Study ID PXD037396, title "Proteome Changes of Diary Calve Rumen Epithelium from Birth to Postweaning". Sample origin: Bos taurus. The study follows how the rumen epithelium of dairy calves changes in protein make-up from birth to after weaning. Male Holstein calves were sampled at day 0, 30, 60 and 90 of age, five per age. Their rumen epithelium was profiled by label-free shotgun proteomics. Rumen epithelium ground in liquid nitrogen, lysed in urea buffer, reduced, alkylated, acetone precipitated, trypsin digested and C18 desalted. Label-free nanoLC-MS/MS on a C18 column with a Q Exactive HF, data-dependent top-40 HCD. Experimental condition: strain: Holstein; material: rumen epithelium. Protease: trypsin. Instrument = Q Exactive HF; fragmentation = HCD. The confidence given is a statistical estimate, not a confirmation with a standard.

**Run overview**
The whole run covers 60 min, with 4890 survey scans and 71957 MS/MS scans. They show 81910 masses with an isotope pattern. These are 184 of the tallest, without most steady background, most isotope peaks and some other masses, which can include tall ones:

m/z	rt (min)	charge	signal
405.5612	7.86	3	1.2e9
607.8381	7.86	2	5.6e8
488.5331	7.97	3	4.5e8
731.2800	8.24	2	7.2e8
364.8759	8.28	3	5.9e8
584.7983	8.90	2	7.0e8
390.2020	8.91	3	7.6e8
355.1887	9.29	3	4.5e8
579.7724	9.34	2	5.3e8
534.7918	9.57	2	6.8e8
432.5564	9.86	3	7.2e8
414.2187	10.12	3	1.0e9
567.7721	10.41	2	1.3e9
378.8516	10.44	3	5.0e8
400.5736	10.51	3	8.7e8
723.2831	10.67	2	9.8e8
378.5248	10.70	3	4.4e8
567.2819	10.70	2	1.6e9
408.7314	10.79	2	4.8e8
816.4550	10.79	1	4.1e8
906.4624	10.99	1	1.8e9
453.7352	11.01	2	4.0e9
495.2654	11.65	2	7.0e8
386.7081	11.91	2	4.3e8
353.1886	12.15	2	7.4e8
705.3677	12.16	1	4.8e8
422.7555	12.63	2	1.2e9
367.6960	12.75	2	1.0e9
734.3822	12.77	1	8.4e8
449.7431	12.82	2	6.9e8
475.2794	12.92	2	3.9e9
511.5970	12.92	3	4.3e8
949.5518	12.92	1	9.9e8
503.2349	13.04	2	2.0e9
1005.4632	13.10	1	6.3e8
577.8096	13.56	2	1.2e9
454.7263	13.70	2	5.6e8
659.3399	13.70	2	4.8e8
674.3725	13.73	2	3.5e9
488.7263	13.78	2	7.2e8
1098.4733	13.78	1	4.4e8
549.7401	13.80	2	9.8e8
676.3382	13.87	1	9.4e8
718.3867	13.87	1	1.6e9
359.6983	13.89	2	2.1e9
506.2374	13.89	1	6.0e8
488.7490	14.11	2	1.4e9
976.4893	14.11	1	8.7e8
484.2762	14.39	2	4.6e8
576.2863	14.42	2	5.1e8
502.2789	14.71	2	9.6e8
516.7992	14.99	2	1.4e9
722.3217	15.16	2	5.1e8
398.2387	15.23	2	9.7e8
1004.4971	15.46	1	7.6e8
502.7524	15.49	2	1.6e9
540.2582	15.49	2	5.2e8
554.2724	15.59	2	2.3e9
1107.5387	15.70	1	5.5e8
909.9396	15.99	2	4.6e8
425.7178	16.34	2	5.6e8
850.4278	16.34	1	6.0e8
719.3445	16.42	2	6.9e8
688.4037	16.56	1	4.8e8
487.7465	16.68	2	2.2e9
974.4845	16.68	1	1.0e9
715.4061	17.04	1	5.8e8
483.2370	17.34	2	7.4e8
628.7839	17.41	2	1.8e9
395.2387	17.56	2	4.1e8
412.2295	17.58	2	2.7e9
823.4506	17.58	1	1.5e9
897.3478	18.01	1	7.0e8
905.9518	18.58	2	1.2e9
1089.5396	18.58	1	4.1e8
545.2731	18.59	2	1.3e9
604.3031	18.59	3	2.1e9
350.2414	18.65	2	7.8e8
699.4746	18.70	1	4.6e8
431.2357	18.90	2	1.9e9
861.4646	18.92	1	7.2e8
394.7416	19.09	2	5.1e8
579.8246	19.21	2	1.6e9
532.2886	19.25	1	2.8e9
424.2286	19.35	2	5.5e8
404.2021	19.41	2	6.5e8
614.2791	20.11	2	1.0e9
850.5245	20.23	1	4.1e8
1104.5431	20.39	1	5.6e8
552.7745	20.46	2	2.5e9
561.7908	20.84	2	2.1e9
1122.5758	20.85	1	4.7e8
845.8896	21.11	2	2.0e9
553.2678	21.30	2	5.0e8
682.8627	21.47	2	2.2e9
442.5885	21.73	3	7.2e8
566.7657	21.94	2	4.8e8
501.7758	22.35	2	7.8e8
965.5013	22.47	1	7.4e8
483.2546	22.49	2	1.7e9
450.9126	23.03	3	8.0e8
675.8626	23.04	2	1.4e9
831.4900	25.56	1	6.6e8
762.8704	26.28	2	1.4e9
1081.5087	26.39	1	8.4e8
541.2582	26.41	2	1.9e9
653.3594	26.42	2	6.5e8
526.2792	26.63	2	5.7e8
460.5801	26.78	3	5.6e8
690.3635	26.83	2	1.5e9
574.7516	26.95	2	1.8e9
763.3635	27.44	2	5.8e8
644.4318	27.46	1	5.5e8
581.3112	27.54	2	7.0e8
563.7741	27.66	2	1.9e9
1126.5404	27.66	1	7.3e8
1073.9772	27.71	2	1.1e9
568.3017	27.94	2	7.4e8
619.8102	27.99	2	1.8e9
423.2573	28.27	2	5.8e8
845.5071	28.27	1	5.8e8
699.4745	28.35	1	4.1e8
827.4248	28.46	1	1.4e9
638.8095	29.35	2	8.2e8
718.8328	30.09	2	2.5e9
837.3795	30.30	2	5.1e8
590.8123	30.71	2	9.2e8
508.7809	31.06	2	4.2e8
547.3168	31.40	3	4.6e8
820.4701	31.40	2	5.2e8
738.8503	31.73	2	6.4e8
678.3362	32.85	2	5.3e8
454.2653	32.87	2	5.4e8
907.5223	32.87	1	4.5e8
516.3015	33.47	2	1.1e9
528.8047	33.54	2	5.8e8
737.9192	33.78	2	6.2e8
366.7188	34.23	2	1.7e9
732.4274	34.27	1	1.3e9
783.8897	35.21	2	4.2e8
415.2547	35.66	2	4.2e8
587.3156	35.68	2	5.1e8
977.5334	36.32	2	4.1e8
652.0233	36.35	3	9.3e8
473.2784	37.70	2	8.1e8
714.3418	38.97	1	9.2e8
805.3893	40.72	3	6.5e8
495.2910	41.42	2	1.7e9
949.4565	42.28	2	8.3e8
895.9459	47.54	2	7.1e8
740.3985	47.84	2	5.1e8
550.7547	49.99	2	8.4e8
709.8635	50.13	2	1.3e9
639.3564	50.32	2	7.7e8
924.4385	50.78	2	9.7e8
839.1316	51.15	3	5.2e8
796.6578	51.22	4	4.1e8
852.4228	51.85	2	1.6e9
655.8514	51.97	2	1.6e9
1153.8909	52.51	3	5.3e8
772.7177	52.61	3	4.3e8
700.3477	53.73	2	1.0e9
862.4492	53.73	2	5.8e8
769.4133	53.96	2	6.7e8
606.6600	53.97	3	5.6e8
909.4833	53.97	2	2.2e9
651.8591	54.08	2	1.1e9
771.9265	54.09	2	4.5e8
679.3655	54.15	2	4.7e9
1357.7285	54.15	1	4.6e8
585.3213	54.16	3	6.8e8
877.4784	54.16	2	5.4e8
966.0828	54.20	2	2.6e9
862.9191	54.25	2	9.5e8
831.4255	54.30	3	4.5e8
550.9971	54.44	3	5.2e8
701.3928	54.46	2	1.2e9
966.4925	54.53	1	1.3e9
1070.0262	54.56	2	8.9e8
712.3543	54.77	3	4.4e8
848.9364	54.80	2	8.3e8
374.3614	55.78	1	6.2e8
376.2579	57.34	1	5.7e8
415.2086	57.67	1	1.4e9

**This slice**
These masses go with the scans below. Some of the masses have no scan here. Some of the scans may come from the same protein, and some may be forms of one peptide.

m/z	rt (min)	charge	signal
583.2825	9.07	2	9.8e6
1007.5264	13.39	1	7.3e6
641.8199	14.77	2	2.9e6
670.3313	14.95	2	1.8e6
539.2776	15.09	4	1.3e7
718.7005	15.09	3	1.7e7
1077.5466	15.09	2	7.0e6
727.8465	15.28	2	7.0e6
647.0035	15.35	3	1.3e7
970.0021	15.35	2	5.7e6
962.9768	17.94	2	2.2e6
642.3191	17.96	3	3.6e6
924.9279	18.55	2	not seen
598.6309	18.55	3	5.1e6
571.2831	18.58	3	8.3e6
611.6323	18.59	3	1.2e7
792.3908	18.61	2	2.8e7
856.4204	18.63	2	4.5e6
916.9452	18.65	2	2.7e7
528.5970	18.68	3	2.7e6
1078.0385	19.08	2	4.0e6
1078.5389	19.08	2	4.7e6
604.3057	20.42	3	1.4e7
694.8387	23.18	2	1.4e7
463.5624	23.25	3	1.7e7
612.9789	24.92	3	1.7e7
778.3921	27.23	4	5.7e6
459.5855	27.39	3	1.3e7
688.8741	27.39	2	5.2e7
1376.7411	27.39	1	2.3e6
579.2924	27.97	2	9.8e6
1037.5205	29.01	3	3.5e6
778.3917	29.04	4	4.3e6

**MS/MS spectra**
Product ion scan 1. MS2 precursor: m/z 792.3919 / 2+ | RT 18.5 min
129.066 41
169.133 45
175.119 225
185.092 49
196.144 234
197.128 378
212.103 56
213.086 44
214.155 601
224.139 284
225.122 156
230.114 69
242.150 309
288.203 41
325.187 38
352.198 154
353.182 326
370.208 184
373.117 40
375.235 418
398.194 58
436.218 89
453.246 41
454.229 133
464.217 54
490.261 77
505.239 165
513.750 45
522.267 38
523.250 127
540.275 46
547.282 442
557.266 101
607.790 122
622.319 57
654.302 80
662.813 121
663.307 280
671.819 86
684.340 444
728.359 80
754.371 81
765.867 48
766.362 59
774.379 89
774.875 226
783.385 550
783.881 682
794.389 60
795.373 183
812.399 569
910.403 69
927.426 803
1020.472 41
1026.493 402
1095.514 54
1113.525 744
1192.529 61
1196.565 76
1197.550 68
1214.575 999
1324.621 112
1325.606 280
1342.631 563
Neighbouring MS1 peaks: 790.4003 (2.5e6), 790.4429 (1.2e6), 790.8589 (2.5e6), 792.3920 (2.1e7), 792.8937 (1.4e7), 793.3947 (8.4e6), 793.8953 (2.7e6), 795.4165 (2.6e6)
Candidate: QLQTSVDQHGDSLR [high]
Protein: KRT4 protein (KRT4, A4IFP2)
Interpreted peaks:
  175.119 y1
  212.103 int(QT-H2O)
  214.155 a2
  224.139 b2-H2O
  225.122 b2-NH3
  230.114 int(QT)
  242.150 b2
  288.203 y2
  352.198 b3-H2O
  353.182 b3-NH3
  370.208 b3
  375.235 y3
  398.194 y7-NH3²⁺
  453.246 b4-H2O
  454.229 b4-NH3
  464.217 y8²⁺
  490.261 y4
  505.239 y9-NH3²⁺
  513.750 y9²⁺
  540.275 b5-H2O
  547.282 y5
  557.266 y10²⁺
  607.790 y11²⁺
  662.813 y12-H2O²⁺
  663.307 y12-NH3²⁺
  671.819 y12²⁺
  684.340 y6
  728.359 y13²⁺
  754.371 b7-H2O
  783.385 parent-H2O²⁺
  783.881 parent-NH3²⁺
  794.389 y7-H2O
  795.373 y7-NH3
  812.399 y7
  910.403 y8-NH3
  927.426 y8
  1020.472 b9-NH3
  1026.493 y9
  1095.514 y10-H2O
  1113.525 y10
  1192.529 b11-NH3
  1196.565 y11-H2O
  1197.550 y11-NH3
  1214.575 y11
  1324.621 y12-H2O
  1325.606 y12-NH3
  1342.631 y12

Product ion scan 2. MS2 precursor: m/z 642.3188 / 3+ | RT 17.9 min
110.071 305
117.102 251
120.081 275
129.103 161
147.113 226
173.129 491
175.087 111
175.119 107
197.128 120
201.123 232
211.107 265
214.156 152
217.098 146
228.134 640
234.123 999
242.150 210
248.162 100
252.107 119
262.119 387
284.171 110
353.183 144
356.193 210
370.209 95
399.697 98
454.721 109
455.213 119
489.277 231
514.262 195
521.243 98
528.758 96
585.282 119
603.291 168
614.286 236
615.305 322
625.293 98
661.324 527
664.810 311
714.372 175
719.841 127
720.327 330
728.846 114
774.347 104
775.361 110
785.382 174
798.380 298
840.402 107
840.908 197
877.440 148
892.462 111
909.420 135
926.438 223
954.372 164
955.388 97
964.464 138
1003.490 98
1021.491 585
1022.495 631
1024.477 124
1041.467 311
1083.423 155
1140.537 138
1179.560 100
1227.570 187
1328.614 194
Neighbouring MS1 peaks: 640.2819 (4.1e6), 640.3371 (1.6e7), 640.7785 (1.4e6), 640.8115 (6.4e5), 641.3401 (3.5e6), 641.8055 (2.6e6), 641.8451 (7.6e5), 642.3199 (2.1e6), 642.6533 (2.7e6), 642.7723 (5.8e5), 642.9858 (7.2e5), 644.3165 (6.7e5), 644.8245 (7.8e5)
Candidate: VQQLQTSVDQHGDSLRN [high]
Protein: KRT4 protein (KRT4, A4IFP2)
Interpreted peaks:
  110.071 H immonium
  173.129 int(SL-CO)
  201.123 int(SL)
  211.107 b2-NH3
  214.156 int(QL-CO)
  228.134 b2
  242.150 int(QL)
  356.193 b3
  370.209 int(QQL)
  399.697 y7²⁺
  454.721 y8-H2O²⁺
  455.213 y8-NH3²⁺
  489.277 y4
  521.243 y9²⁺
  614.286 y11²⁺
  661.324 y6
  664.810 y12²⁺
  719.841 y13-H2O²⁺
  720.327 y13-NH3²⁺
  728.846 y13²⁺
  785.382 y14²⁺
  798.380 y7
  840.402 y15-H2O²⁺
  840.908 y15-NH3²⁺
  909.420 y8-NH3
  926.438 y8
  1041.467 y9
  1140.537 y10
  1227.570 y11
  1328.614 y12

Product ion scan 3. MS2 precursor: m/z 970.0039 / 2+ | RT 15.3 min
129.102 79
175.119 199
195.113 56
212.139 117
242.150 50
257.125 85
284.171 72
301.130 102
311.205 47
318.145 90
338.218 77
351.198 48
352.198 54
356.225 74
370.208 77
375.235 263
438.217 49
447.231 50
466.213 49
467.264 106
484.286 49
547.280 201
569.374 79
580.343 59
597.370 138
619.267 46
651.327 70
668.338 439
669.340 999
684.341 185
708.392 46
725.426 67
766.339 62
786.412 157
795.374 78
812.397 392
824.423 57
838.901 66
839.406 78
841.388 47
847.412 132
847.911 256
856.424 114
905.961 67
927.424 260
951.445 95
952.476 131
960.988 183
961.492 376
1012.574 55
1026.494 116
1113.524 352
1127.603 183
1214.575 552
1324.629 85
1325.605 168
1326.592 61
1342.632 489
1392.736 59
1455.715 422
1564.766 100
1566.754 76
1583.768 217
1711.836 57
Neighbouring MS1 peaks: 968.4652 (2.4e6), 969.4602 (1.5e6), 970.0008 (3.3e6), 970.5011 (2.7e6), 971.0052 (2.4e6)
Against scan 1, this peptide measures about 355.22 Da heavier. Recurring here: that scan's y5, y6, y7, y8, y9, y10, y11 and y12. Shifted by that mass, divided by the ion's charge: that scan's b2 to 597.370 (b5 here), b3 to 725.426 (b6 here), y13²⁺ to 905.961 (y16²⁺ here).
Candidate: KVQQLQTSVDQHGDSLR [high]
Protein: KRT4 protein (KRT4, A4IFP2)
Interpreted peaks:
  175.119 y1
  242.150 int(QL)
  257.125 int(QQ)
  338.218 b3-H2O
  356.225 b3
  370.208 int(QQL)
  375.235 y3
  467.264 b4-NH3
  484.286 b4
  547.280 y5
  569.374 a5
  580.343 b5-NH3
  597.370 b5
  684.341 y6
  725.426 b6
  795.374 y7-NH3
  812.397 y7
  847.412 y15-H2O²⁺
  847.911 y15-NH3²⁺
  856.424 y15²⁺
  905.961 y16²⁺
  927.424 y8
  960.988 parent-H2O²⁺
  961.492 parent-NH3²⁺
  1012.574 b9
  1026.494 y9
  1113.524 y10
  1127.603 b10
  1214.575 y11
  1324.629 y12-H2O
  1325.605 y12-NH3
  1342.632 y12
  1455.715 y13
  1564.766 b14
  1566.754 y14-NH3
  1583.768 y14
  1711.836 y15

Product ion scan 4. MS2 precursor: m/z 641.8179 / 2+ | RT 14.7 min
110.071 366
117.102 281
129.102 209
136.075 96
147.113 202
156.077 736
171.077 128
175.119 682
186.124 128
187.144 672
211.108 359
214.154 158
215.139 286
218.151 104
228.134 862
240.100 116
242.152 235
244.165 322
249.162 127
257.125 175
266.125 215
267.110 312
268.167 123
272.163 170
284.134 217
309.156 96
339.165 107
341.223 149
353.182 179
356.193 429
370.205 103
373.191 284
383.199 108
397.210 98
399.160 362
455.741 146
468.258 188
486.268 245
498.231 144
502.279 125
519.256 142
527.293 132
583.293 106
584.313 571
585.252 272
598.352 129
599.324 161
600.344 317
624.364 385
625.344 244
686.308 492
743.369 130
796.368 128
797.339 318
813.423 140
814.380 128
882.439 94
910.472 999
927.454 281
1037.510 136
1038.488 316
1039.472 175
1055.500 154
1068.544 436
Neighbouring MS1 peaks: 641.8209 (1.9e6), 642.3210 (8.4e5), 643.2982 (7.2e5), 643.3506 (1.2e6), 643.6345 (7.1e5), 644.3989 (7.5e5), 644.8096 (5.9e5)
Compared with scan 2, the neutral mass is about 642.31 Da lighter. The peaks in common include scan 2's b2 and b3. Moved by the same mass: that scan's y9 to 399.160 (y3 here), y10 to 498.231 (y4 here), y11 to 585.252 (y5 here), y12 to 686.308 (y6 here).
Candidate: VQQLQTSVDQH [high]
Protein: KRT4 protein (KRT4, A4IFP2)
Interpreted peaks:
  110.071 H immonium
  156.077 y1
  211.108 b2-NH3
  228.134 b2
  266.125 y2-H2O
  267.110 y2-NH3
  284.134 y2
  339.165 b3-NH3
  356.193 b3
  399.160 y3
  498.231 y4
  519.256 y9-H2O²⁺
  583.293 y10-H2O²⁺
  585.252 y5
  686.308 y6
  796.368 y7-H2O
  797.339 y7-NH3
  814.380 y7
  927.454 y8
  1037.510 y9-H2O
  1038.488 y9-NH3
  1055.500 y9

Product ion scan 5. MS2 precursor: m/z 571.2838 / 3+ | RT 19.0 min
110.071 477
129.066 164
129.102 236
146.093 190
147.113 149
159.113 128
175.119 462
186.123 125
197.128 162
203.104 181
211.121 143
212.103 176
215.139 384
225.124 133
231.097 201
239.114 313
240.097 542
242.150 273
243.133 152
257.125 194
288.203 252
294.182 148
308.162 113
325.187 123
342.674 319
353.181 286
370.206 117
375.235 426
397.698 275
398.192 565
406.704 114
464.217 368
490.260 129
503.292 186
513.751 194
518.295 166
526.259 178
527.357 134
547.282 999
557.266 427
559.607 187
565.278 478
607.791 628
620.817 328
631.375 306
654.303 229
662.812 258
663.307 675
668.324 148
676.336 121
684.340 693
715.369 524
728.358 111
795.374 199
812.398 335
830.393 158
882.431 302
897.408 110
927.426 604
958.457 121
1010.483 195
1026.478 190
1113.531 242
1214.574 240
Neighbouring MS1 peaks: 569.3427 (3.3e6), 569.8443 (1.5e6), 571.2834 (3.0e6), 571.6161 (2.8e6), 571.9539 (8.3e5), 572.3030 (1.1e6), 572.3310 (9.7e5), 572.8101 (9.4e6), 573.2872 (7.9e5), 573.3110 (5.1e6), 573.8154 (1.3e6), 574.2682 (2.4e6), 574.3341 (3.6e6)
Relative to scan 1, the neutral mass is about 128.06 Da heavier. Shared peaks include scan 1's y8, y8²⁺, y9²⁺, y10, y10²⁺, y11, y11²⁺ and y13²⁺. Shifted by that mass: scan 1's b2 to 370.206 (b3 here).
Candidate: QQLQTSVDQHGDSLR [high]
Protein: KRT4 protein (KRT4, A4IFP2)
Interpreted peaks:
  110.071 H immonium
  175.119 y1
  239.114 b2-H2O
  240.097 b2-NH3
  242.150 int(QL)
  257.125 b2
  288.203 y2
  342.674 y6²⁺
  353.181 b3-NH3
  370.206 b3
  375.235 y3
  397.698 y7-H2O²⁺
  398.192 y7-NH3²⁺
  406.704 y7²⁺
  464.217 y8²⁺
  490.260 y4
  513.751 y9²⁺
  547.282 y5
  557.266 y10²⁺
  565.278 parent-H2O³⁺
  607.791 y11²⁺
  662.812 y12-H2O²⁺
  663.307 y12-NH3²⁺
  684.340 y6
  728.358 y13²⁺
  795.374 y7-NH3
  812.398 y7
  882.431 b8-H2O
  927.426 y8
  1010.483 b9-H2O
  1113.531 y10
  1214.574 y11

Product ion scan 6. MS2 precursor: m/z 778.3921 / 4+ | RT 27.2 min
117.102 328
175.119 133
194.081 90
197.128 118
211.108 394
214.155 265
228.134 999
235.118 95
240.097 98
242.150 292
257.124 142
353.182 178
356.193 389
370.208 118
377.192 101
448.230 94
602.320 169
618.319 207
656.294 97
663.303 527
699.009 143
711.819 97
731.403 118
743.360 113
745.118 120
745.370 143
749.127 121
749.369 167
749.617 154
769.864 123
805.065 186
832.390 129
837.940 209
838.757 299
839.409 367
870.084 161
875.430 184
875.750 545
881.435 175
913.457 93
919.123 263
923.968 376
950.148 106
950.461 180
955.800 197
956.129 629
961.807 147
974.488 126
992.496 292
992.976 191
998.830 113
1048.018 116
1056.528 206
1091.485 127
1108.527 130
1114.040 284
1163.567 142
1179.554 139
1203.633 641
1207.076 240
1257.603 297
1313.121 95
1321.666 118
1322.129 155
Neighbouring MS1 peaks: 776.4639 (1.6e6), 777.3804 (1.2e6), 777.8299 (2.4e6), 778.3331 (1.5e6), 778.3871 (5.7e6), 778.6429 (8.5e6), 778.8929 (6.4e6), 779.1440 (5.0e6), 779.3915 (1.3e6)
Compared with scan 2, the neutral mass is about 1185.60 Da heavier. Shared peaks include that scan's b2 and b3. Shifted by that mass, divided by the ion's charge: that scan's y7²⁺ to 992.496 (y17²⁺ here), y9²⁺ to 1114.040 (y19²⁺ here), y11²⁺ to 1207.076 (y21²⁺ here), y12²⁺ to 1257.603 (y22²⁺ here).
Candidate: VQQLQTSVDQHGDSLRN[Deamidated]TKNEISELNR [fairly high]
Protein: KRT4 protein (KRT4, A4IFP2)
Interpreted peaks:
  175.119 y1
  211.108 b2-NH3
  214.155 int(QL-CO)
  228.134 b2
  242.150 int(QL)
  257.124 int(QQ)
  356.193 b3
  370.208 int(QQL)
  602.320 y10²⁺
  618.319 y5
  731.403 y6
  805.065 y21³⁺
  837.940 y14²⁺
  881.435 y23³⁺
  919.123 y24³⁺
  923.968 y16²⁺
  961.807 y25³⁺
  974.488 y8
  992.496 y17²⁺
  1048.018 y18-NH3²⁺
  1056.528 y18²⁺
  1114.040 y19²⁺
  1163.567 y20²⁺
  1203.633 y10
  1207.076 y21²⁺
  1257.603 y22²⁺
  1313.121 y23-NH3²⁺
  1321.666 b12

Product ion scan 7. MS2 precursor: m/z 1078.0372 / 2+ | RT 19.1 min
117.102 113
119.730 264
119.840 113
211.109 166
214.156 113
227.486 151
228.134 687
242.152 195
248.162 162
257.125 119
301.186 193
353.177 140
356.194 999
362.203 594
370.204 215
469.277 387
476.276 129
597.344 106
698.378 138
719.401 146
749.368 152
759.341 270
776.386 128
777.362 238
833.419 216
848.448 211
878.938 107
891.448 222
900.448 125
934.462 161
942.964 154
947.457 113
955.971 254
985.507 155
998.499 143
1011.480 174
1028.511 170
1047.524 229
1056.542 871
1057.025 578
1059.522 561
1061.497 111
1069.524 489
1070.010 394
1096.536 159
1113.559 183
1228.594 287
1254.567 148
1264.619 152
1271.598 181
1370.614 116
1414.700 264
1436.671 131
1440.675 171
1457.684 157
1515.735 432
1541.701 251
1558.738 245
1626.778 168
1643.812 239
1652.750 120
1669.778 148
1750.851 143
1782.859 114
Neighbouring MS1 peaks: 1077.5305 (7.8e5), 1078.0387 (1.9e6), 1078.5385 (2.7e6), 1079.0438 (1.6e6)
Against scan 2, the neutral mass is about 230.13 Da heavier. Shared peaks include scan 2's b2 and b3. Shifted by that mass: that scan's y4 to 719.401 (y6 here), y6 to 891.448 (y8 here), y7 to 1028.511 (y9 here), y9 to 1271.598 (y11 here), y11 to 1457.684 (y13 here).
Candidate: VQQLQTSVDQHGDSLR[Deamidated]NTK [low] or VQQLQTSVDQHGDSLRN[Deamidated]TK [very low]
Too few site-determining ions to place the modification firmly.
Protein: KRT4 protein (KRT4, A4IFP2)
Interpreted peaks (top candidate):
  211.109 b2-NH3
  214.156 int(QL-CO)
  228.134 b2
  242.152 int(QL)
  248.162 y2
  257.125 int(QQ)
  356.194 b3
  362.203 y3
  469.277 b4
  597.344 b5
  698.378 b6
  719.401 y6
  891.448 y8
  900.448 y16²⁺
  955.971 y17-NH3²⁺
  1011.480 y9-NH3
  1028.511 y9
  1069.524 parent-NH3²⁺
  1254.567 y11-NH3
  1264.619 b11
  1271.598 y11
  1436.671 b13
  1440.675 y13-NH3
  1457.684 y13
  1541.701 y14-NH3
  1558.738 y14
  1669.778 y15-NH3
  1782.859 y16-NH3

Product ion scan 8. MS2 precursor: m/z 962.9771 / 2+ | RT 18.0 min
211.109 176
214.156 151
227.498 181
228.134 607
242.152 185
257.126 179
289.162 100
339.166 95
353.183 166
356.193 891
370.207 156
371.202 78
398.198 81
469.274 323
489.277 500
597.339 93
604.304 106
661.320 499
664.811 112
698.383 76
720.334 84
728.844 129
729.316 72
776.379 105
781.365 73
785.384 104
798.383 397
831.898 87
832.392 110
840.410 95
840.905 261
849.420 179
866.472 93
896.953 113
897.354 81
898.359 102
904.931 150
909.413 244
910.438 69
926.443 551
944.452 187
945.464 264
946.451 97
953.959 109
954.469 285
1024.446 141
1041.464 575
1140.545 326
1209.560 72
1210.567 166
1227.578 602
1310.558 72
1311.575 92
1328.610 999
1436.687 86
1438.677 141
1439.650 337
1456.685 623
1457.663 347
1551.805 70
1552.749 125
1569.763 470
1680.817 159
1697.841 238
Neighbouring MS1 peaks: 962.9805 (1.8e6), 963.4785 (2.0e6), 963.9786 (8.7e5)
Same neutral mass as scan 2, in a different charge state and at about the same time. The peaks in common include scan 2's y8, y9, y10, y11, y12, y12²⁺, y13²⁺ and y14²⁺.
Candidate: VQQLQTSVDQHGDSLRN [high]
Protein: KRT4 protein (KRT4, A4IFP2)
Interpreted peaks:
  211.109 b2-NH3
  214.156 int(QL-CO)
  228.134 b2
  242.152 int(QL)
  257.126 int(QQ)
  289.162 y2
  339.166 b3-NH3
  356.193 b3
  370.207 int(QQL)
  469.274 b4
  489.277 y4
  597.339 b5
  604.304 y5
  661.320 y6
  664.811 y12²⁺
  698.383 b6
  720.334 y13-NH3²⁺
  728.844 y13²⁺
  776.379 y14-H2O²⁺
  781.365 y7-NH3
  785.384 y14²⁺
  798.383 y7
  840.410 y15-H2O²⁺
  840.905 y15-NH3²⁺
  849.420 y15²⁺
  866.472 b8-H2O
  896.953 b16²⁺
  904.931 y16-NH3²⁺
  909.413 y8-NH3
  926.443 y8
  953.959 parent-H2O²⁺
  954.469 parent-NH3²⁺
  1024.446 y9-NH3
  1041.464 y9
  1140.545 y10
  1209.560 y11-H2O
  1210.567 y11-NH3
  1227.578 y11
  1311.575 y12-NH3
  1328.610 y12
  1436.687 b13
  1438.677 y13-H2O
  1439.650 y13-NH3
  1456.685 y13
  1552.749 y14-NH3
  1569.763 y14
  1680.817 y15-NH3
  1697.841 y15

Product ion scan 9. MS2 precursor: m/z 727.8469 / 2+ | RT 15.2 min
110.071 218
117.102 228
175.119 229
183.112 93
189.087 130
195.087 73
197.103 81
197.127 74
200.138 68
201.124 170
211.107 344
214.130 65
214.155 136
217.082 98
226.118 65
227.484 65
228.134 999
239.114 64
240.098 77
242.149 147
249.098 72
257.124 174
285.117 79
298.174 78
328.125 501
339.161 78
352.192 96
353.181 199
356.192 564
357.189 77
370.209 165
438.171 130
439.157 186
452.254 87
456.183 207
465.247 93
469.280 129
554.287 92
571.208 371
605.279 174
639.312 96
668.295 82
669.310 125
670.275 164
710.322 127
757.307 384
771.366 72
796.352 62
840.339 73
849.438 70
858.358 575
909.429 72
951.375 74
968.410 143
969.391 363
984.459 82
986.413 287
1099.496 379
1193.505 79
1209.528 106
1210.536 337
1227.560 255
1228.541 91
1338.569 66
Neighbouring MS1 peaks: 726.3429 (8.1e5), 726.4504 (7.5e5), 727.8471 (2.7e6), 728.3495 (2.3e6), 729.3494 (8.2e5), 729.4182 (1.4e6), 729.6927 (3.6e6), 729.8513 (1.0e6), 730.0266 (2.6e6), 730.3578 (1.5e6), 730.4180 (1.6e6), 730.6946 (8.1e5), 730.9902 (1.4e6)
Relative to scan 4, the neutral mass is about 172.06 Da heavier. Recurring here: that scan's b2 and b3. Shifted by that mass: that scan's y2 to 456.183 (y4 here), y3 to 571.208 (y5 here), y4 to 670.275 (y6 here), y5 to 757.307 (y7 here), y6 to 858.358 (y8 here).
Candidate: VQQLQTSVDQHGD [high]
Protein: KRT4 protein (KRT4, A4IFP2)
Interpreted peaks:
  110.071 H immonium
  189.087 int(TS)
  195.087 int(HG)
  200.138 a2
  211.107 b2-NH3
  214.155 int(QL-CO)
  228.134 b2
  242.149 int(QL)
  257.124 int(QQ)
  328.125 y3
  339.161 b3-NH3
  356.192 b3
  370.209 int(QQL)
  438.171 y4-H2O
  439.157 y4-NH3
  452.254 b4-NH3
  456.183 y4
  469.280 b4
  571.208 y5
  605.279 y11-H2O²⁺
  669.310 y12-H2O²⁺
  670.275 y6
  757.307 y7
  840.339 y8-H2O
  858.358 y8
  968.410 y9-H2O
  969.391 y9-NH3
  986.413 y9
  1099.496 y10
  1210.536 y11-NH3
  1227.560 y11

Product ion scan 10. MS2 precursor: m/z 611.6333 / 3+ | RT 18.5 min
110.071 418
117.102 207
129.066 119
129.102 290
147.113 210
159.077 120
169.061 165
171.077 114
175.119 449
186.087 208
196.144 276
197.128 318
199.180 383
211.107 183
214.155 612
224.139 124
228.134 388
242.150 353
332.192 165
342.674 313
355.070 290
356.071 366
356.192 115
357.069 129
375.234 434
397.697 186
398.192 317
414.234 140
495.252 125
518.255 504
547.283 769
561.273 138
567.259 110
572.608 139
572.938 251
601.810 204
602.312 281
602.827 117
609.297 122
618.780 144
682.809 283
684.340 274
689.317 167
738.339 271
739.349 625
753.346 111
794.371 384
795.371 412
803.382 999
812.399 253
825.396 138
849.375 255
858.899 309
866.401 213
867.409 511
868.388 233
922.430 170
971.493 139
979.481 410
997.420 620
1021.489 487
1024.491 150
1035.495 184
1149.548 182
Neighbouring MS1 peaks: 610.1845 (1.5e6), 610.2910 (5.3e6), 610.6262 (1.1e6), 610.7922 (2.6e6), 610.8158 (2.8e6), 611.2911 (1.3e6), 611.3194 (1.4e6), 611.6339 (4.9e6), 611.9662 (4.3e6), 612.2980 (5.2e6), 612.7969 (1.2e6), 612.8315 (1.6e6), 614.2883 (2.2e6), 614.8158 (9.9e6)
Against scan 2, the neutral mass is about 92.06 Da lighter. The peaks in common include that scan's b2 and b3. Shifted by that mass, divided by the ion's charge: that scan's y12²⁺ to 618.780 (y11²⁺ here), y13²⁺ to 682.809 (y12²⁺ here), y14²⁺ to 739.349 (y13²⁺ here).
Candidate: VQQLQTSVDQHGDSLR with a sodium ion in place of a proton (+21.982 Da) (unlocalised) [fairly high]
Protein: KRT4 protein (KRT4, A4IFP2)
Interpreted peaks:
  110.071 H immonium
  175.119 y1
  211.107 b2-NH3
  214.155 int(QL-CO)
  228.134 b2
  242.150 int(QL)
  342.674 y6²⁺
  356.192 b3
  375.234 y3
  397.697 y7-H2O²⁺
  398.192 y7-NH3²⁺
  547.283 y5
  618.780 y11²⁺
  682.809 y12²⁺
  684.340 y6
  739.349 y13²⁺
  794.371 y14-H2O²⁺
  795.371 y7-NH3
  803.382 y14²⁺
  812.399 y7
  858.899 y15-NH3²⁺
  867.409 y15²⁺
  1021.489 b9
  1149.548 b10

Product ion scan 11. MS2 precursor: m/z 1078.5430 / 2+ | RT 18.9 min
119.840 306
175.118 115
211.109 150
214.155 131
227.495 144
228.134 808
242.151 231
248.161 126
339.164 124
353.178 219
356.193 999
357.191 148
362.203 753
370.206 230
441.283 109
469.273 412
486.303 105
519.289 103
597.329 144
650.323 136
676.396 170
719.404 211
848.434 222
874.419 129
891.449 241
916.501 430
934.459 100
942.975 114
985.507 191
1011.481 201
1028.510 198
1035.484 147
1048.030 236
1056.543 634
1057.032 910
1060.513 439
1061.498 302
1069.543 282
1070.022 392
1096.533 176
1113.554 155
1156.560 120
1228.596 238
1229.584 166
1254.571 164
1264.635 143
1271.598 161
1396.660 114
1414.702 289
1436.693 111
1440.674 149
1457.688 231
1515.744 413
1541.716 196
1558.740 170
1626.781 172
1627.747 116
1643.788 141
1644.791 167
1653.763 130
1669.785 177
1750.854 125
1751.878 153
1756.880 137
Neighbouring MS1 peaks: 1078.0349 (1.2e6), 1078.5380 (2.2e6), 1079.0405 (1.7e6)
Candidate: VQQLQTSVDQHGDSLRN[Deamidated]TK selected as M+1 [low]
Protein: KRT4 protein (KRT4, A4IFP2), if the peptide is right
Interpreted peaks:
  211.109 b2-NH3
  228.134 b2
  248.161 y2
  339.164 b3-NH3
  356.193 b3
  370.206 int(QQL)
  441.283 a4
  469.273 b4
  519.289 y4
  597.329 b5
  719.404 y6
  874.419 y8-NH3
  891.449 y8
  1011.481 y9-NH3
  1028.510 y9
  1069.543 parent-NH3²⁺
  1156.560 y10
  1254.571 y11-NH3
  1264.635 b11
  1271.598 y11
  1436.693 b13
  1440.674 y13-NH3
  1457.688 y13
  1541.716 y14-NH3
  1558.740 y14
  1669.785 y15-NH3

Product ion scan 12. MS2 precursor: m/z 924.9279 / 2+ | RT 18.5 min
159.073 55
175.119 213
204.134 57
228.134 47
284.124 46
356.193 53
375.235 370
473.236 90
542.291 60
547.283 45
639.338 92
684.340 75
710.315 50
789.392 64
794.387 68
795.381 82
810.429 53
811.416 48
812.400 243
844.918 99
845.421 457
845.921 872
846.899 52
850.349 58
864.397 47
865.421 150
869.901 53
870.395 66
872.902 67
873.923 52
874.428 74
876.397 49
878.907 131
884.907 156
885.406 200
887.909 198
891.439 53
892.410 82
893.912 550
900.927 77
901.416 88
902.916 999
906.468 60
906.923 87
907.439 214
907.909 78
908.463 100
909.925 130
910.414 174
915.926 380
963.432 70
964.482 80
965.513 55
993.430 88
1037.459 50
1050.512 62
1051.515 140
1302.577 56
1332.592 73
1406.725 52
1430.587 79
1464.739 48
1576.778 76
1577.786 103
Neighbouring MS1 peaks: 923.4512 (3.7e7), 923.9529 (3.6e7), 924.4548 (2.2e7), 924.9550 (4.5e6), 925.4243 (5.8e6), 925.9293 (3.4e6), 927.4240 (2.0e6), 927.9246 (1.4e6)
Candidate: VQQLQTSVDQHGDSLR with a calcium ion in place of two protons (+37.947 Da) (unlocalised) [low]
Protein: KRT4 protein (KRT4, A4IFP2), if the peptide is right
Interpreted peaks:
  175.119 y1
  228.134 b2
  356.193 b3
  375.235 y3
  473.236 y4-NH3
  547.283 y5
  684.340 y6
  794.387 y7-H2O
  795.381 y7-NH3
  812.400 y7
  915.926 parent-H2O²⁺
  1037.459 b9
  1302.577 b11

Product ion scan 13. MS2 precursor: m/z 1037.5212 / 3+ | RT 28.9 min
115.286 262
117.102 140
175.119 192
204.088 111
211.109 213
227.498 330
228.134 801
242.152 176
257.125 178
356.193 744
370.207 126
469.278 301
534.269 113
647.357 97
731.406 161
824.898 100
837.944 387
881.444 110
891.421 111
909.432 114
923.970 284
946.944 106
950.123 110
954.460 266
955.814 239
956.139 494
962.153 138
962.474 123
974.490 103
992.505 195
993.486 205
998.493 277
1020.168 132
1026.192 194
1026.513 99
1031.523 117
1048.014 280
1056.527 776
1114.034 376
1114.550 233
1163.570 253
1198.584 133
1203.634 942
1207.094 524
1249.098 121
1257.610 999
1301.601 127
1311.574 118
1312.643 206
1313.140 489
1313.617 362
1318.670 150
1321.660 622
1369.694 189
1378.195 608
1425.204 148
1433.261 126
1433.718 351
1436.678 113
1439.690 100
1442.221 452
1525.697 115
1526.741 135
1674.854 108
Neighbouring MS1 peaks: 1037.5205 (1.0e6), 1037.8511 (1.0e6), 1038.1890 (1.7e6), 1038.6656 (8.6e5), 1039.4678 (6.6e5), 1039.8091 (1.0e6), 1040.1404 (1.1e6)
The same neutral mass as scan 6, in a different charge state, but 2 min later. Shared peaks include scan 6's y14²⁺, y16²⁺, y17²⁺, y18²⁺, y19²⁺, y20²⁺, y21²⁺ and y22²⁺.
Candidate: VQQLQTSVDQHGDSLRN[Deamidated]TKNEISELNR [high]
Protein: KRT4 protein (KRT4, A4IFP2)
Interpreted peaks:
  175.119 y1
  211.109 b2-NH3
  228.134 b2
  242.152 int(QL)
  257.125 int(QQ)
  356.193 b3
  370.207 int(QQL)
  469.278 b4
  731.406 y6
  837.944 y14²⁺
  923.970 y16²⁺
  954.460 b17²⁺
  974.490 y8
  992.505 y17²⁺
  1031.523 parent-H2O³⁺
  1048.014 y18-NH3²⁺
  1056.527 y18²⁺
  1114.034 y19²⁺
  1163.570 y20²⁺
  1198.584 y21-NH3²⁺
  1203.634 y10
  1207.094 y21²⁺
  1249.098 y22-NH3²⁺
  1257.610 y22²⁺
  1312.643 y23-H2O²⁺
  1313.140 y23-NH3²⁺
  1318.670 y11
  1321.660 b12
  1369.694 y24-NH3²⁺
  1378.195 y24²⁺
  1433.718 y25-NH3²⁺
  1436.678 b13
  1442.221 y25²⁺
  1674.854 y14

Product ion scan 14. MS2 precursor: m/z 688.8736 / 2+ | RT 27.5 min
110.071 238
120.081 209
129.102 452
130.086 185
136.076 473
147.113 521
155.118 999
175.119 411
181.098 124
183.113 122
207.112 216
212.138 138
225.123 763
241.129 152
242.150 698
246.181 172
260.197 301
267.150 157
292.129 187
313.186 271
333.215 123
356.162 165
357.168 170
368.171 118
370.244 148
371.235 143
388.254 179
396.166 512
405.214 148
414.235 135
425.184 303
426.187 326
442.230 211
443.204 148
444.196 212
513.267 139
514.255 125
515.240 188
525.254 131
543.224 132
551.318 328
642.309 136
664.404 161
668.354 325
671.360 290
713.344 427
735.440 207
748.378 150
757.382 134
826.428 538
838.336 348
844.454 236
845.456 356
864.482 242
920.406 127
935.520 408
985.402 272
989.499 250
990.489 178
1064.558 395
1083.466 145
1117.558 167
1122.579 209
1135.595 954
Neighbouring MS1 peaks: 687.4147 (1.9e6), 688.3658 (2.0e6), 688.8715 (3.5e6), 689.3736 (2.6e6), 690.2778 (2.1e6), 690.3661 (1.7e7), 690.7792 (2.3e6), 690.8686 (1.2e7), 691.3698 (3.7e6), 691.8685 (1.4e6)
Candidate: [Delta:H(2)C(2)]-SKAEAEALYQIK [fairly high]
Protein: KRT4 protein (KRT4, A4IFP2)
Interpreted peaks:
  129.102 y1-H2O
  130.086 y1-NH3
  136.076 Y immonium
  147.113 y1
  225.123 b2-NH3
  242.150 b2
  260.197 y2
  292.129 int(YQ)
  313.186 b3
  370.244 y3-H2O
  388.254 y3
  405.214 int(LYQ)
  414.235 a4
  442.230 b4
  513.267 b5
  551.318 y4
  642.309 b6
  664.404 y5
  713.344 b7
  735.440 y6
  826.428 b8
  864.482 y7
  935.520 y8
  989.499 b9
  1064.558 y9
  1117.558 b10
  1135.595 y10

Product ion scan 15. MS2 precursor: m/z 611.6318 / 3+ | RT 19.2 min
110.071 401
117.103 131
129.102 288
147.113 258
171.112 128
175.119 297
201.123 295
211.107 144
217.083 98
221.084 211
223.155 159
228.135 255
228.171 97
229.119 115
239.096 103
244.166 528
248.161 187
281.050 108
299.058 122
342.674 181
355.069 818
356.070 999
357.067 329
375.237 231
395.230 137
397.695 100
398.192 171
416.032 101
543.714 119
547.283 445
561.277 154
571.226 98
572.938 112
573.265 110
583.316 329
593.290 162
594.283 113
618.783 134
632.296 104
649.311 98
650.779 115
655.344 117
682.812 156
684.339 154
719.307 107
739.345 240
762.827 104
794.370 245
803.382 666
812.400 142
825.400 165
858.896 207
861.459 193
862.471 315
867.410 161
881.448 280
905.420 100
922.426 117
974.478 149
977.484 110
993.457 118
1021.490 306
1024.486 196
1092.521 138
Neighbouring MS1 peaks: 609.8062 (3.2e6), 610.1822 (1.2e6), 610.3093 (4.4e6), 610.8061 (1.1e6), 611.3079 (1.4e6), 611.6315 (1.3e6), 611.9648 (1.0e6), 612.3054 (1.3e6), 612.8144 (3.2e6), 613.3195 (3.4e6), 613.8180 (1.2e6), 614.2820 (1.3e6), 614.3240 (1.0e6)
Same precursor as scan 10. Shared peaks include scan 10's y6, y6²⁺, y7, y11²⁺, y12²⁺, y13²⁺, y14²⁺ and y15²⁺.
Candidate: VQQLQTSVDQHGDSLR + a sodium ion in place of a proton (+21.982 Da) (site open) [fairly high]
Protein: KRT4 protein (KRT4, A4IFP2)
Interpreted peaks:
  110.071 H immonium
  175.119 y1
  211.107 b2-NH3
  228.135 b2
  342.674 y6²⁺
  375.237 y3
  397.695 y7-H2O²⁺
  398.192 y7-NH3²⁺
  547.283 y5
  618.783 y11²⁺
  682.812 y12²⁺
  684.339 y6
  739.345 y13²⁺
  794.370 y14-H2O²⁺
  803.382 y14²⁺
  812.400 y7
  858.896 y15-NH3²⁺
  867.410 y15²⁺
  1021.490 b9

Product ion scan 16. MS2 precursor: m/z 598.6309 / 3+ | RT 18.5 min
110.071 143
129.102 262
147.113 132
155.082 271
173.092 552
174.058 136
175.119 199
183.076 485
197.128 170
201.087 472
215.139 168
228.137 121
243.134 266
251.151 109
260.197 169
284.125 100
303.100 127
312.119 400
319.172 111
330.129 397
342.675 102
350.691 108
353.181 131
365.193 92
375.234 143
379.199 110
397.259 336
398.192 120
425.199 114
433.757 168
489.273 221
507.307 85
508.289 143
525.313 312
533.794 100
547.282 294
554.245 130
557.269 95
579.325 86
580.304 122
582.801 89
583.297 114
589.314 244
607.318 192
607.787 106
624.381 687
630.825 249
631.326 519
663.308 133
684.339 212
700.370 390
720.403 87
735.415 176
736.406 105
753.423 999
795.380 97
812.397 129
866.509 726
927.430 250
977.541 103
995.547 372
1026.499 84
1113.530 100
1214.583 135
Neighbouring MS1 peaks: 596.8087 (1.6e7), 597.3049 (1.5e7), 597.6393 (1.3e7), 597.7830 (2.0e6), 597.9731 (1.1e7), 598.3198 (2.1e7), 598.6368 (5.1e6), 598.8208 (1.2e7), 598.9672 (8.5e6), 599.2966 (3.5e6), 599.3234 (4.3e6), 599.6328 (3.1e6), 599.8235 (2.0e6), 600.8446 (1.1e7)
Relative to scan 15, the neutral mass is about 39.00 Da lighter. The peaks in common include that scan's b2, y1, y3, y5, y6, y6²⁺ and y7. Shifted by that mass, divided by the ion's charge: scan 15's y12²⁺ to 663.308.
Candidate: VQQLQ[Ammonia-loss]TSVDQHGDSLR [medium]
Protein: KRT4 protein (KRT4, A4IFP2), if the peptide is right
Interpreted peaks:
  110.071 H immonium
  175.119 y1
  228.137 b2
  342.675 y6²⁺
  375.234 y3
  398.192 y7-NH3²⁺
  547.282 y5
  557.269 y10²⁺
  580.304 b5
  607.787 y11²⁺
  663.308 y12²⁺
  684.339 y6
  795.380 y7-NH3
  812.397 y7
  927.430 y8
  1026.499 y9
  1113.530 y10
  1214.583 y11

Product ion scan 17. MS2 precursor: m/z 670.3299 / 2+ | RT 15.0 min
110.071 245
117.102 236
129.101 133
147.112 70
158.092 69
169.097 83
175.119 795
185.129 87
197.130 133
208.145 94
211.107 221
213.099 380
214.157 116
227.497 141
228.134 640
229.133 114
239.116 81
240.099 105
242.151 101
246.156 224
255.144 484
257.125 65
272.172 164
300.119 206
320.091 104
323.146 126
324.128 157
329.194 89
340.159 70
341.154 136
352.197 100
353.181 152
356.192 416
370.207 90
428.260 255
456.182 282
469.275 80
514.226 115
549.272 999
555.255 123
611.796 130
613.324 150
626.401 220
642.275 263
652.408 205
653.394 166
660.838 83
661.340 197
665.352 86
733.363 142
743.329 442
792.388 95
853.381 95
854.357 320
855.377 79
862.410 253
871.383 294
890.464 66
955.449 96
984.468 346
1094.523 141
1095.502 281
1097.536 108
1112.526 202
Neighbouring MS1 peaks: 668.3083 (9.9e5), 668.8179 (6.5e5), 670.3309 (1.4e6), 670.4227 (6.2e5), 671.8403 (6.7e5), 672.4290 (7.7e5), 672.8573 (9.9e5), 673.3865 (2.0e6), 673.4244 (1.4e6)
Compared with scan 4, the neutral mass is about 57.02 Da heavier. Recurring here: that scan's b2 and b3. Shifted by that mass: scan 4's y1 to 213.099 (y2 here), y2 to 341.154 (y3 here), y3 to 456.182 (y4 here), y4 to 555.255 (y5 here), y5 to 642.275 (y6 here).
Candidate: VQQLQTSVDQHG [high]
Protein: KRT4 protein (KRT4, A4IFP2)
Interpreted peaks:
  110.071 H immonium
  211.107 b2-NH3
  213.099 y2
  228.134 b2
  257.125 int(QQ)
  323.146 y3-H2O
  324.128 y3-NH3
  341.154 y3
  356.192 b3
  370.207 int(QQL)
  456.182 y4
  469.275 b4
  555.255 y5
  611.796 y11-H2O²⁺
  642.275 y6
  661.340 parent-H2O²⁺
  743.329 y7
  853.381 y8-H2O
  854.357 y8-NH3
  871.383 y8
  984.468 y9
  1094.523 y10-H2O
  1095.502 y10-NH3
  1112.526 y10

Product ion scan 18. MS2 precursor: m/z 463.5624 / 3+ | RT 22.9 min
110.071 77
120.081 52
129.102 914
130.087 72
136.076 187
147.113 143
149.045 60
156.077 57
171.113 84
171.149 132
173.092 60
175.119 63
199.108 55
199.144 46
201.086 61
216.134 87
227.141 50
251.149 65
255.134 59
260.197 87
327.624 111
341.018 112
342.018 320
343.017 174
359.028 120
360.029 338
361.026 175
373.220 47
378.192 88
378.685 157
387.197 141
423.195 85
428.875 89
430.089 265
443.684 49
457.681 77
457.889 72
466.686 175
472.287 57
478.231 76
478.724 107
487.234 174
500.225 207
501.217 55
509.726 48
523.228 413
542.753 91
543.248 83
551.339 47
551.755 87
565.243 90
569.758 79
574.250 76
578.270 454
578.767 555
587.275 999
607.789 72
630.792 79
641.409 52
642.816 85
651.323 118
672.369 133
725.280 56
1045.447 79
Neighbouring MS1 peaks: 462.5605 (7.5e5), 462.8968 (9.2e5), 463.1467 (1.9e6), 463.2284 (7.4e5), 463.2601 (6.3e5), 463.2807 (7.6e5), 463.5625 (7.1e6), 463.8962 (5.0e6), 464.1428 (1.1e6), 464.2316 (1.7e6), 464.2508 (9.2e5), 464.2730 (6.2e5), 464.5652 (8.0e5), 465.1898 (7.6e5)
Relative to scan 14, the neutral mass is about 11.93 Da heavier. Shared peaks include that scan's y1 and y2. Moved by the same mass: scan 14's b7 to 725.280.
Candidate: SKAEAEALYQIK + a calcium ion in place of two protons (+37.947 Da) (site open) [fairly high]
Protein: KRT4 protein (KRT4, A4IFP2)
Interpreted peaks:
  129.102 y1-H2O
  130.087 y1-NH3
  136.076 Y immonium
  147.113 y1
  173.092 int(AE-CO)
  199.108 b2-NH3
  201.086 int(AE)
  216.134 b2
  260.197 y2
  327.624 b6²⁺
  457.889 parent-NH3³⁺
  478.231 y8-H2O²⁺
  478.724 y8-NH3²⁺
  487.234 y8²⁺
  501.217 b9²⁺
  542.753 y9-H2O²⁺
  543.248 y9-NH3²⁺
  551.755 y9²⁺
  565.243 b10²⁺
  578.270 y10-H2O²⁺
  578.767 y10-NH3²⁺
  587.275 y10²⁺
  642.816 y11-NH3²⁺
  651.323 y11²⁺
  725.280 b7

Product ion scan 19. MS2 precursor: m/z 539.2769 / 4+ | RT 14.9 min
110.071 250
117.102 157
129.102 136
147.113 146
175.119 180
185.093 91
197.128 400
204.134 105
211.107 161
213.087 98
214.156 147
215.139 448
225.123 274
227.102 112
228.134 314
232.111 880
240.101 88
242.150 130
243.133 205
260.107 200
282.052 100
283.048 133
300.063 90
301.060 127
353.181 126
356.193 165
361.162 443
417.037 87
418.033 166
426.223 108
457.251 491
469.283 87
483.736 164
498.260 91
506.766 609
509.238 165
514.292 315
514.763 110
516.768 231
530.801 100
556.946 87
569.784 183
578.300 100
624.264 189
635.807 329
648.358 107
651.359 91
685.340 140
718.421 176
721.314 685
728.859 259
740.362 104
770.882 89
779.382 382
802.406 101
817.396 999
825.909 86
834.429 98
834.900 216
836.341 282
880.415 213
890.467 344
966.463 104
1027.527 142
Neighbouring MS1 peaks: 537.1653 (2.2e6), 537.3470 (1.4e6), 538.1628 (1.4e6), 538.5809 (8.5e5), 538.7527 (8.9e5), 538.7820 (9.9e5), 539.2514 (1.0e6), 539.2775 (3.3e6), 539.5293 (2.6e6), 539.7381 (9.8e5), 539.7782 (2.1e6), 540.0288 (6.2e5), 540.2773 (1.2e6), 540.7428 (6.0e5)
Against scan 8, the neutral mass is about 229.14 Da heavier. Recurring here: scan 8's b2 and b3. Shifted by that mass, divided by the ion's charge: that scan's y4 to 718.421 (y6 here), y6 to 890.467 (y8 here), y7 to 1027.527 (y9 here), y12²⁺ to 779.382 (y14²⁺ here).
Candidate: VQQLQTSVDQHGDSLRNTK [high]
Protein: KRT4 protein (KRT4, A4IFP2)
Interpreted peaks:
  110.071 H immonium
  129.102 y1-H2O
  147.113 y1
  211.107 b2-NH3
  228.134 b2
  356.193 b3
  569.784 y10-NH3²⁺
  578.300 y10²⁺
  635.807 y11²⁺
  685.340 y12²⁺
  718.421 y6
  728.859 y13²⁺
  779.382 y14²⁺
  834.900 y15-NH3²⁺
  890.467 y8
  1027.527 y9

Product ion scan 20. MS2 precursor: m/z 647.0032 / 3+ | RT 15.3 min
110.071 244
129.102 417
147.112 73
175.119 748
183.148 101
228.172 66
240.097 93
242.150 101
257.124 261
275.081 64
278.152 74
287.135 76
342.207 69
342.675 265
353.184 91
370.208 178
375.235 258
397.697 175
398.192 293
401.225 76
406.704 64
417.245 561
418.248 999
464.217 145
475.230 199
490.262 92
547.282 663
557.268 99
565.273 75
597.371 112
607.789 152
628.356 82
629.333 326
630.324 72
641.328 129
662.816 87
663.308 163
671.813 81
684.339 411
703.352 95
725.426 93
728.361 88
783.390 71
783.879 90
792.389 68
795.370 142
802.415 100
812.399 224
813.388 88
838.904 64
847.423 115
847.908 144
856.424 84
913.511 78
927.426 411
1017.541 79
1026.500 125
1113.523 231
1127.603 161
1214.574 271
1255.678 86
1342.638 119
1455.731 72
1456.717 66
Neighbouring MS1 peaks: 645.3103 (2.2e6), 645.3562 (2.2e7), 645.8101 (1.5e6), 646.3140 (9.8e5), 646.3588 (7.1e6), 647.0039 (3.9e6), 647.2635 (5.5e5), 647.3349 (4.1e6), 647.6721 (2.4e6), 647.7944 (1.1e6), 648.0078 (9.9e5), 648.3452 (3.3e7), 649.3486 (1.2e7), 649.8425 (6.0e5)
The same neutral mass as scan 3, in a different charge state and at about the same time. Shared peaks include that scan's y7, y8, y9, y10, y11, y12, y13 and y15²⁺.
Candidate: KVQQLQTSVDQHGDSLR [high]
Protein: KRT4 protein (KRT4, A4IFP2)
Interpreted peaks:
  110.071 H immonium
  175.119 y1
  228.172 b2
  242.150 int(QL)
  257.124 int(QQ)
  342.675 y6²⁺
  370.208 int(QQL)
  375.235 y3
  397.697 y7-H2O²⁺
  398.192 y7-NH3²⁺
  406.704 y7²⁺
  464.217 y8²⁺
  490.262 y4
  547.282 y5
  557.268 y10²⁺
  597.371 b5
  607.789 y11²⁺
  641.328 parent-NH3³⁺
  662.816 y12-H2O²⁺
  663.308 y12-NH3²⁺
  671.813 y12²⁺
  684.339 y6
  725.426 b6
  728.361 y13²⁺
  783.390 y14-H2O²⁺
  783.879 y14-NH3²⁺
  792.389 y14²⁺
  795.370 y7-NH3
  812.399 y7
  847.423 y15-H2O²⁺
  847.908 y15-NH3²⁺
  856.424 y15²⁺
  913.511 b8
  927.426 y8
  1026.500 y9
  1113.523 y10
  1127.603 b10
  1214.574 y11
  1255.678 b11
  1342.638 y12
  1455.731 y13

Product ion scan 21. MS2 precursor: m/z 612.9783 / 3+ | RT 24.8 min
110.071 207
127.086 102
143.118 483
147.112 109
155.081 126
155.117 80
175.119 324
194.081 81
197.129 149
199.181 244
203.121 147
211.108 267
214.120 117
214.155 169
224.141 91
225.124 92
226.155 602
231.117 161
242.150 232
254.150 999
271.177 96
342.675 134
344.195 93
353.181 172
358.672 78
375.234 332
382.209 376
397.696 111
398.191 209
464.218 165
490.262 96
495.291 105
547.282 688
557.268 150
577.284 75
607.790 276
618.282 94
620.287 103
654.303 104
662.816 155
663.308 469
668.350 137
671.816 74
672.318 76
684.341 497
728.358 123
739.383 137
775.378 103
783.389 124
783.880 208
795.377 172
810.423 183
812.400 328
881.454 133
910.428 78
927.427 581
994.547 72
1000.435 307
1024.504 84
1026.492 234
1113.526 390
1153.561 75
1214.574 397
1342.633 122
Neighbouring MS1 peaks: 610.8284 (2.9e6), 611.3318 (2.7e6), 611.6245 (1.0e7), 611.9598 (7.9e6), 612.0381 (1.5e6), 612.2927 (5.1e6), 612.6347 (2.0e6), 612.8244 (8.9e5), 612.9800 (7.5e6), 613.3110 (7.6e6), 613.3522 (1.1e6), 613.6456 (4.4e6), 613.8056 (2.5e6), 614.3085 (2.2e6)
Against scan 10, this peptide measures about 4.04 Da heavier. Recurring here: that scan's y1, y3, y5, y6, y6²⁺ and y7.
Candidate: [Delta:H(2)C(2)]-VQQLQTSVDQHGDSLR [fairly high]
Protein: KRT4 protein (KRT4, A4IFP2)
Interpreted peaks:
  110.071 H immonium
  175.119 y1
  214.155 int(QL-CO)
  226.155 a2
  242.150 int(QL)
  254.150 b2
  271.177 y2-NH3
  342.675 y6²⁺
  375.234 y3
  382.209 b3
  397.696 y7-H2O²⁺
  398.191 y7-NH3²⁺
  464.218 y8²⁺
  490.262 y4
  495.291 b4
  547.282 y5
  557.268 y10²⁺
  607.790 y11²⁺
  662.816 y12-H2O²⁺
  663.308 y12-NH3²⁺
  671.816 y12²⁺
  672.318 y12²⁺ M+1
  684.341 y6
  728.358 y13²⁺
  783.389 y14-H2O²⁺
  783.880 y14-NH3²⁺
  795.377 y7-NH3
  812.400 y7
  927.427 y8
  1026.492 y9
  1113.526 y10
  1214.574 y11
  1342.633 y12

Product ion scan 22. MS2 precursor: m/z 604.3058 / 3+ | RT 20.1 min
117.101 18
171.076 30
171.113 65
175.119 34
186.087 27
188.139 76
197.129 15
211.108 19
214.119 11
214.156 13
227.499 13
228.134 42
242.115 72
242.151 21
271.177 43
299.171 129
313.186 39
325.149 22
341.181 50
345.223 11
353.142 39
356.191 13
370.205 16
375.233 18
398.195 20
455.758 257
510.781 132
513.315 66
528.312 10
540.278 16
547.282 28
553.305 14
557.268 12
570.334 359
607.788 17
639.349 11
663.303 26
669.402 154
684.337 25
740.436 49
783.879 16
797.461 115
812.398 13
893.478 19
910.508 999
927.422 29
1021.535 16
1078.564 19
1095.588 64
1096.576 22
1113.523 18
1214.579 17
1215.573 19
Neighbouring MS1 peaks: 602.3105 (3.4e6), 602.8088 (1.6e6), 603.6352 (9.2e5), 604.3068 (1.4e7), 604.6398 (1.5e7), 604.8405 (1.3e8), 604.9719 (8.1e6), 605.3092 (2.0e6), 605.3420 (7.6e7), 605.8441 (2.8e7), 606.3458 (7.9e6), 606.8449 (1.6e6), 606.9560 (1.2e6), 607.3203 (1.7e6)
Relative to scan 15, the neutral mass is about 21.98 Da lighter. The peaks in common include scan 15's b2, y1, y3, y5, y6 and y7. Shifted by that mass, divided by the ion's charge: scan 15's y11²⁺ to 607.788.
Candidate: VQQLQTSVDQHGDSLR [fairly high]
Protein: KRT4 protein (KRT4, A4IFP2)
Interpreted peaks:
  175.119 y1
  211.108 b2-NH3
  228.134 b2
  271.177 y2-NH3
  356.191 b3
  375.233 y3
  398.195 y7-NH3²⁺
  547.282 y5
  557.268 y10²⁺
  607.788 y11²⁺
  663.303 y12-NH3²⁺
  684.337 y6
  783.879 y14-NH3²⁺
  812.398 y7
  927.422 y8
  1113.523 y10
  1214.579 y11
  1215.573 y11 M+1

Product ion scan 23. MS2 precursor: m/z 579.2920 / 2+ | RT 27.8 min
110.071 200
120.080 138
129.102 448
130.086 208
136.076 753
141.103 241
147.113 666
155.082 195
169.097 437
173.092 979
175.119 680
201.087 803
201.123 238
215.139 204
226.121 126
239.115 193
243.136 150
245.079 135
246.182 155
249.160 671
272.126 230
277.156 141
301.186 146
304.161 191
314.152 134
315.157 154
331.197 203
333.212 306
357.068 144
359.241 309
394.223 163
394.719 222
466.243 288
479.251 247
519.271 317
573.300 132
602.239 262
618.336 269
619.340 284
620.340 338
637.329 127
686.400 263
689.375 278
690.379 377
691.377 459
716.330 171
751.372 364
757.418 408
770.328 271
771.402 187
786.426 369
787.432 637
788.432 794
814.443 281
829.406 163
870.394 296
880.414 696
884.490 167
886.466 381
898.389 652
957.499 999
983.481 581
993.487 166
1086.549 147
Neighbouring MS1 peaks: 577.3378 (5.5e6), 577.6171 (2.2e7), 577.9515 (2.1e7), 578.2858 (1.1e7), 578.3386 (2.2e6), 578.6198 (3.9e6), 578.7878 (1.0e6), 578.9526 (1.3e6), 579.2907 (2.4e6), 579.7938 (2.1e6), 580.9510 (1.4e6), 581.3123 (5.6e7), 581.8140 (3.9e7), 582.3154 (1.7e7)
Candidate: unknown

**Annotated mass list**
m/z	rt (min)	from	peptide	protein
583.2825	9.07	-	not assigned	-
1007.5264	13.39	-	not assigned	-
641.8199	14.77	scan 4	VQQLQTSVDQH	KRT4
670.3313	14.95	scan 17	VQQLQTSVDQHG	KRT4
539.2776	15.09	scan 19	VQQLQTSVDQHGDSLRNTK	KRT4
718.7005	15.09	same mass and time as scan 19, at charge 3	VQQLQTSVDQHGDSLRNTK	KRT4
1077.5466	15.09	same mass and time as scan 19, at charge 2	VQQLQTSVDQHGDSLRNTK	KRT4
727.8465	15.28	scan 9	VQQLQTSVDQHGD	KRT4
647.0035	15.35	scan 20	KVQQLQTSVDQHGDSLR	KRT4
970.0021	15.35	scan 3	KVQQLQTSVDQHGDSLR	KRT4
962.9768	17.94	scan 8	VQQLQTSVDQHGDSLRN	KRT4
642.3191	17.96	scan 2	VQQLQTSVDQHGDSLRN	KRT4
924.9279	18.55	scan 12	VQQLQTSVDQHGDSLR with a calcium ion in place of two protons (+37.947 Da); the site is not settled (only a guess)	KRT4, if the peptide is right
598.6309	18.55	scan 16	VQQLQ[Ammonia-loss]TSVDQHGDSLR (uncertain)	KRT4, if the peptide is right
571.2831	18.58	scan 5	QQLQTSVDQHGDSLR	KRT4
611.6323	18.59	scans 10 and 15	VQQLQTSVDQHGDSLR + a sodium ion in place of a proton (+21.982 Da) (site open)	KRT4
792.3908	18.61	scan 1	QLQTSVDQHGDSLR	KRT4
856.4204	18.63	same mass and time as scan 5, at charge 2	QQLQTSVDQHGDSLR	KRT4
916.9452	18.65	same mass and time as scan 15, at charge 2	VQQLQTSVDQHGDSLR with a sodium ion in place of a proton (+21.982 Da); the site is not settled	KRT4
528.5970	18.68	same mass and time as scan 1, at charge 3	QLQTSVDQHGDSLR	KRT4
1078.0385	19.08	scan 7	VQQLQTSVDQHGDSLR[Deamidated]NTK (site uncertain)	KRT4
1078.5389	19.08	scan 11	VQQLQTSVDQHGDSLRN[Deamidated]TK selected as M+1 (uncertain)	KRT4, if the peptide is right
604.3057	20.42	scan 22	VQQLQTSVDQHGDSLR	KRT4
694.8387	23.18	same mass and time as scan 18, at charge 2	SKAEAEALYQIK + a calcium ion in place of two protons (+37.947 Da) (site open)	KRT4
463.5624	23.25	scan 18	SKAEAEALYQIK with a calcium ion in place of two protons (+37.947 Da) (unlocalised)	KRT4
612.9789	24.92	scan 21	[Delta:H(2)C(2)]-VQQLQTSVDQHGDSLR	KRT4
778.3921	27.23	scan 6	VQQLQTSVDQHGDSLRN[Deamidated]TKNEISELNR	KRT4
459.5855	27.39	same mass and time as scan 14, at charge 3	[Delta:H(2)C(2)]-SKAEAEALYQIK	KRT4
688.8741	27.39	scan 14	[Delta:H(2)C(2)]-SKAEAEALYQIK	KRT4
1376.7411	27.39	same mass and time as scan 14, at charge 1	[Delta:H(2)C(2)]-SKAEAEALYQIK	KRT4
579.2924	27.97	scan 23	not assigned	-
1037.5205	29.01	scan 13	VQQLQTSVDQHGDSLRN[Deamidated]TKNEISELNR	KRT4
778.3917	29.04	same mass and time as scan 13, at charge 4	VQQLQTSVDQHGDSLRN[Deamidated]TKNEISELNR	KRT4

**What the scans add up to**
- Scans 1, 2, 3, 4, 5, 6, 7, 8, 9, 10, 13, 14, 15, 17, 18, 19, 20, 21 and 22: 11 peptides of KRT4 protein (KRT4, A4IFP2). These scans cover residues 332-370 of its 549 residues. Scans 11, 12 and 16 may belong here too.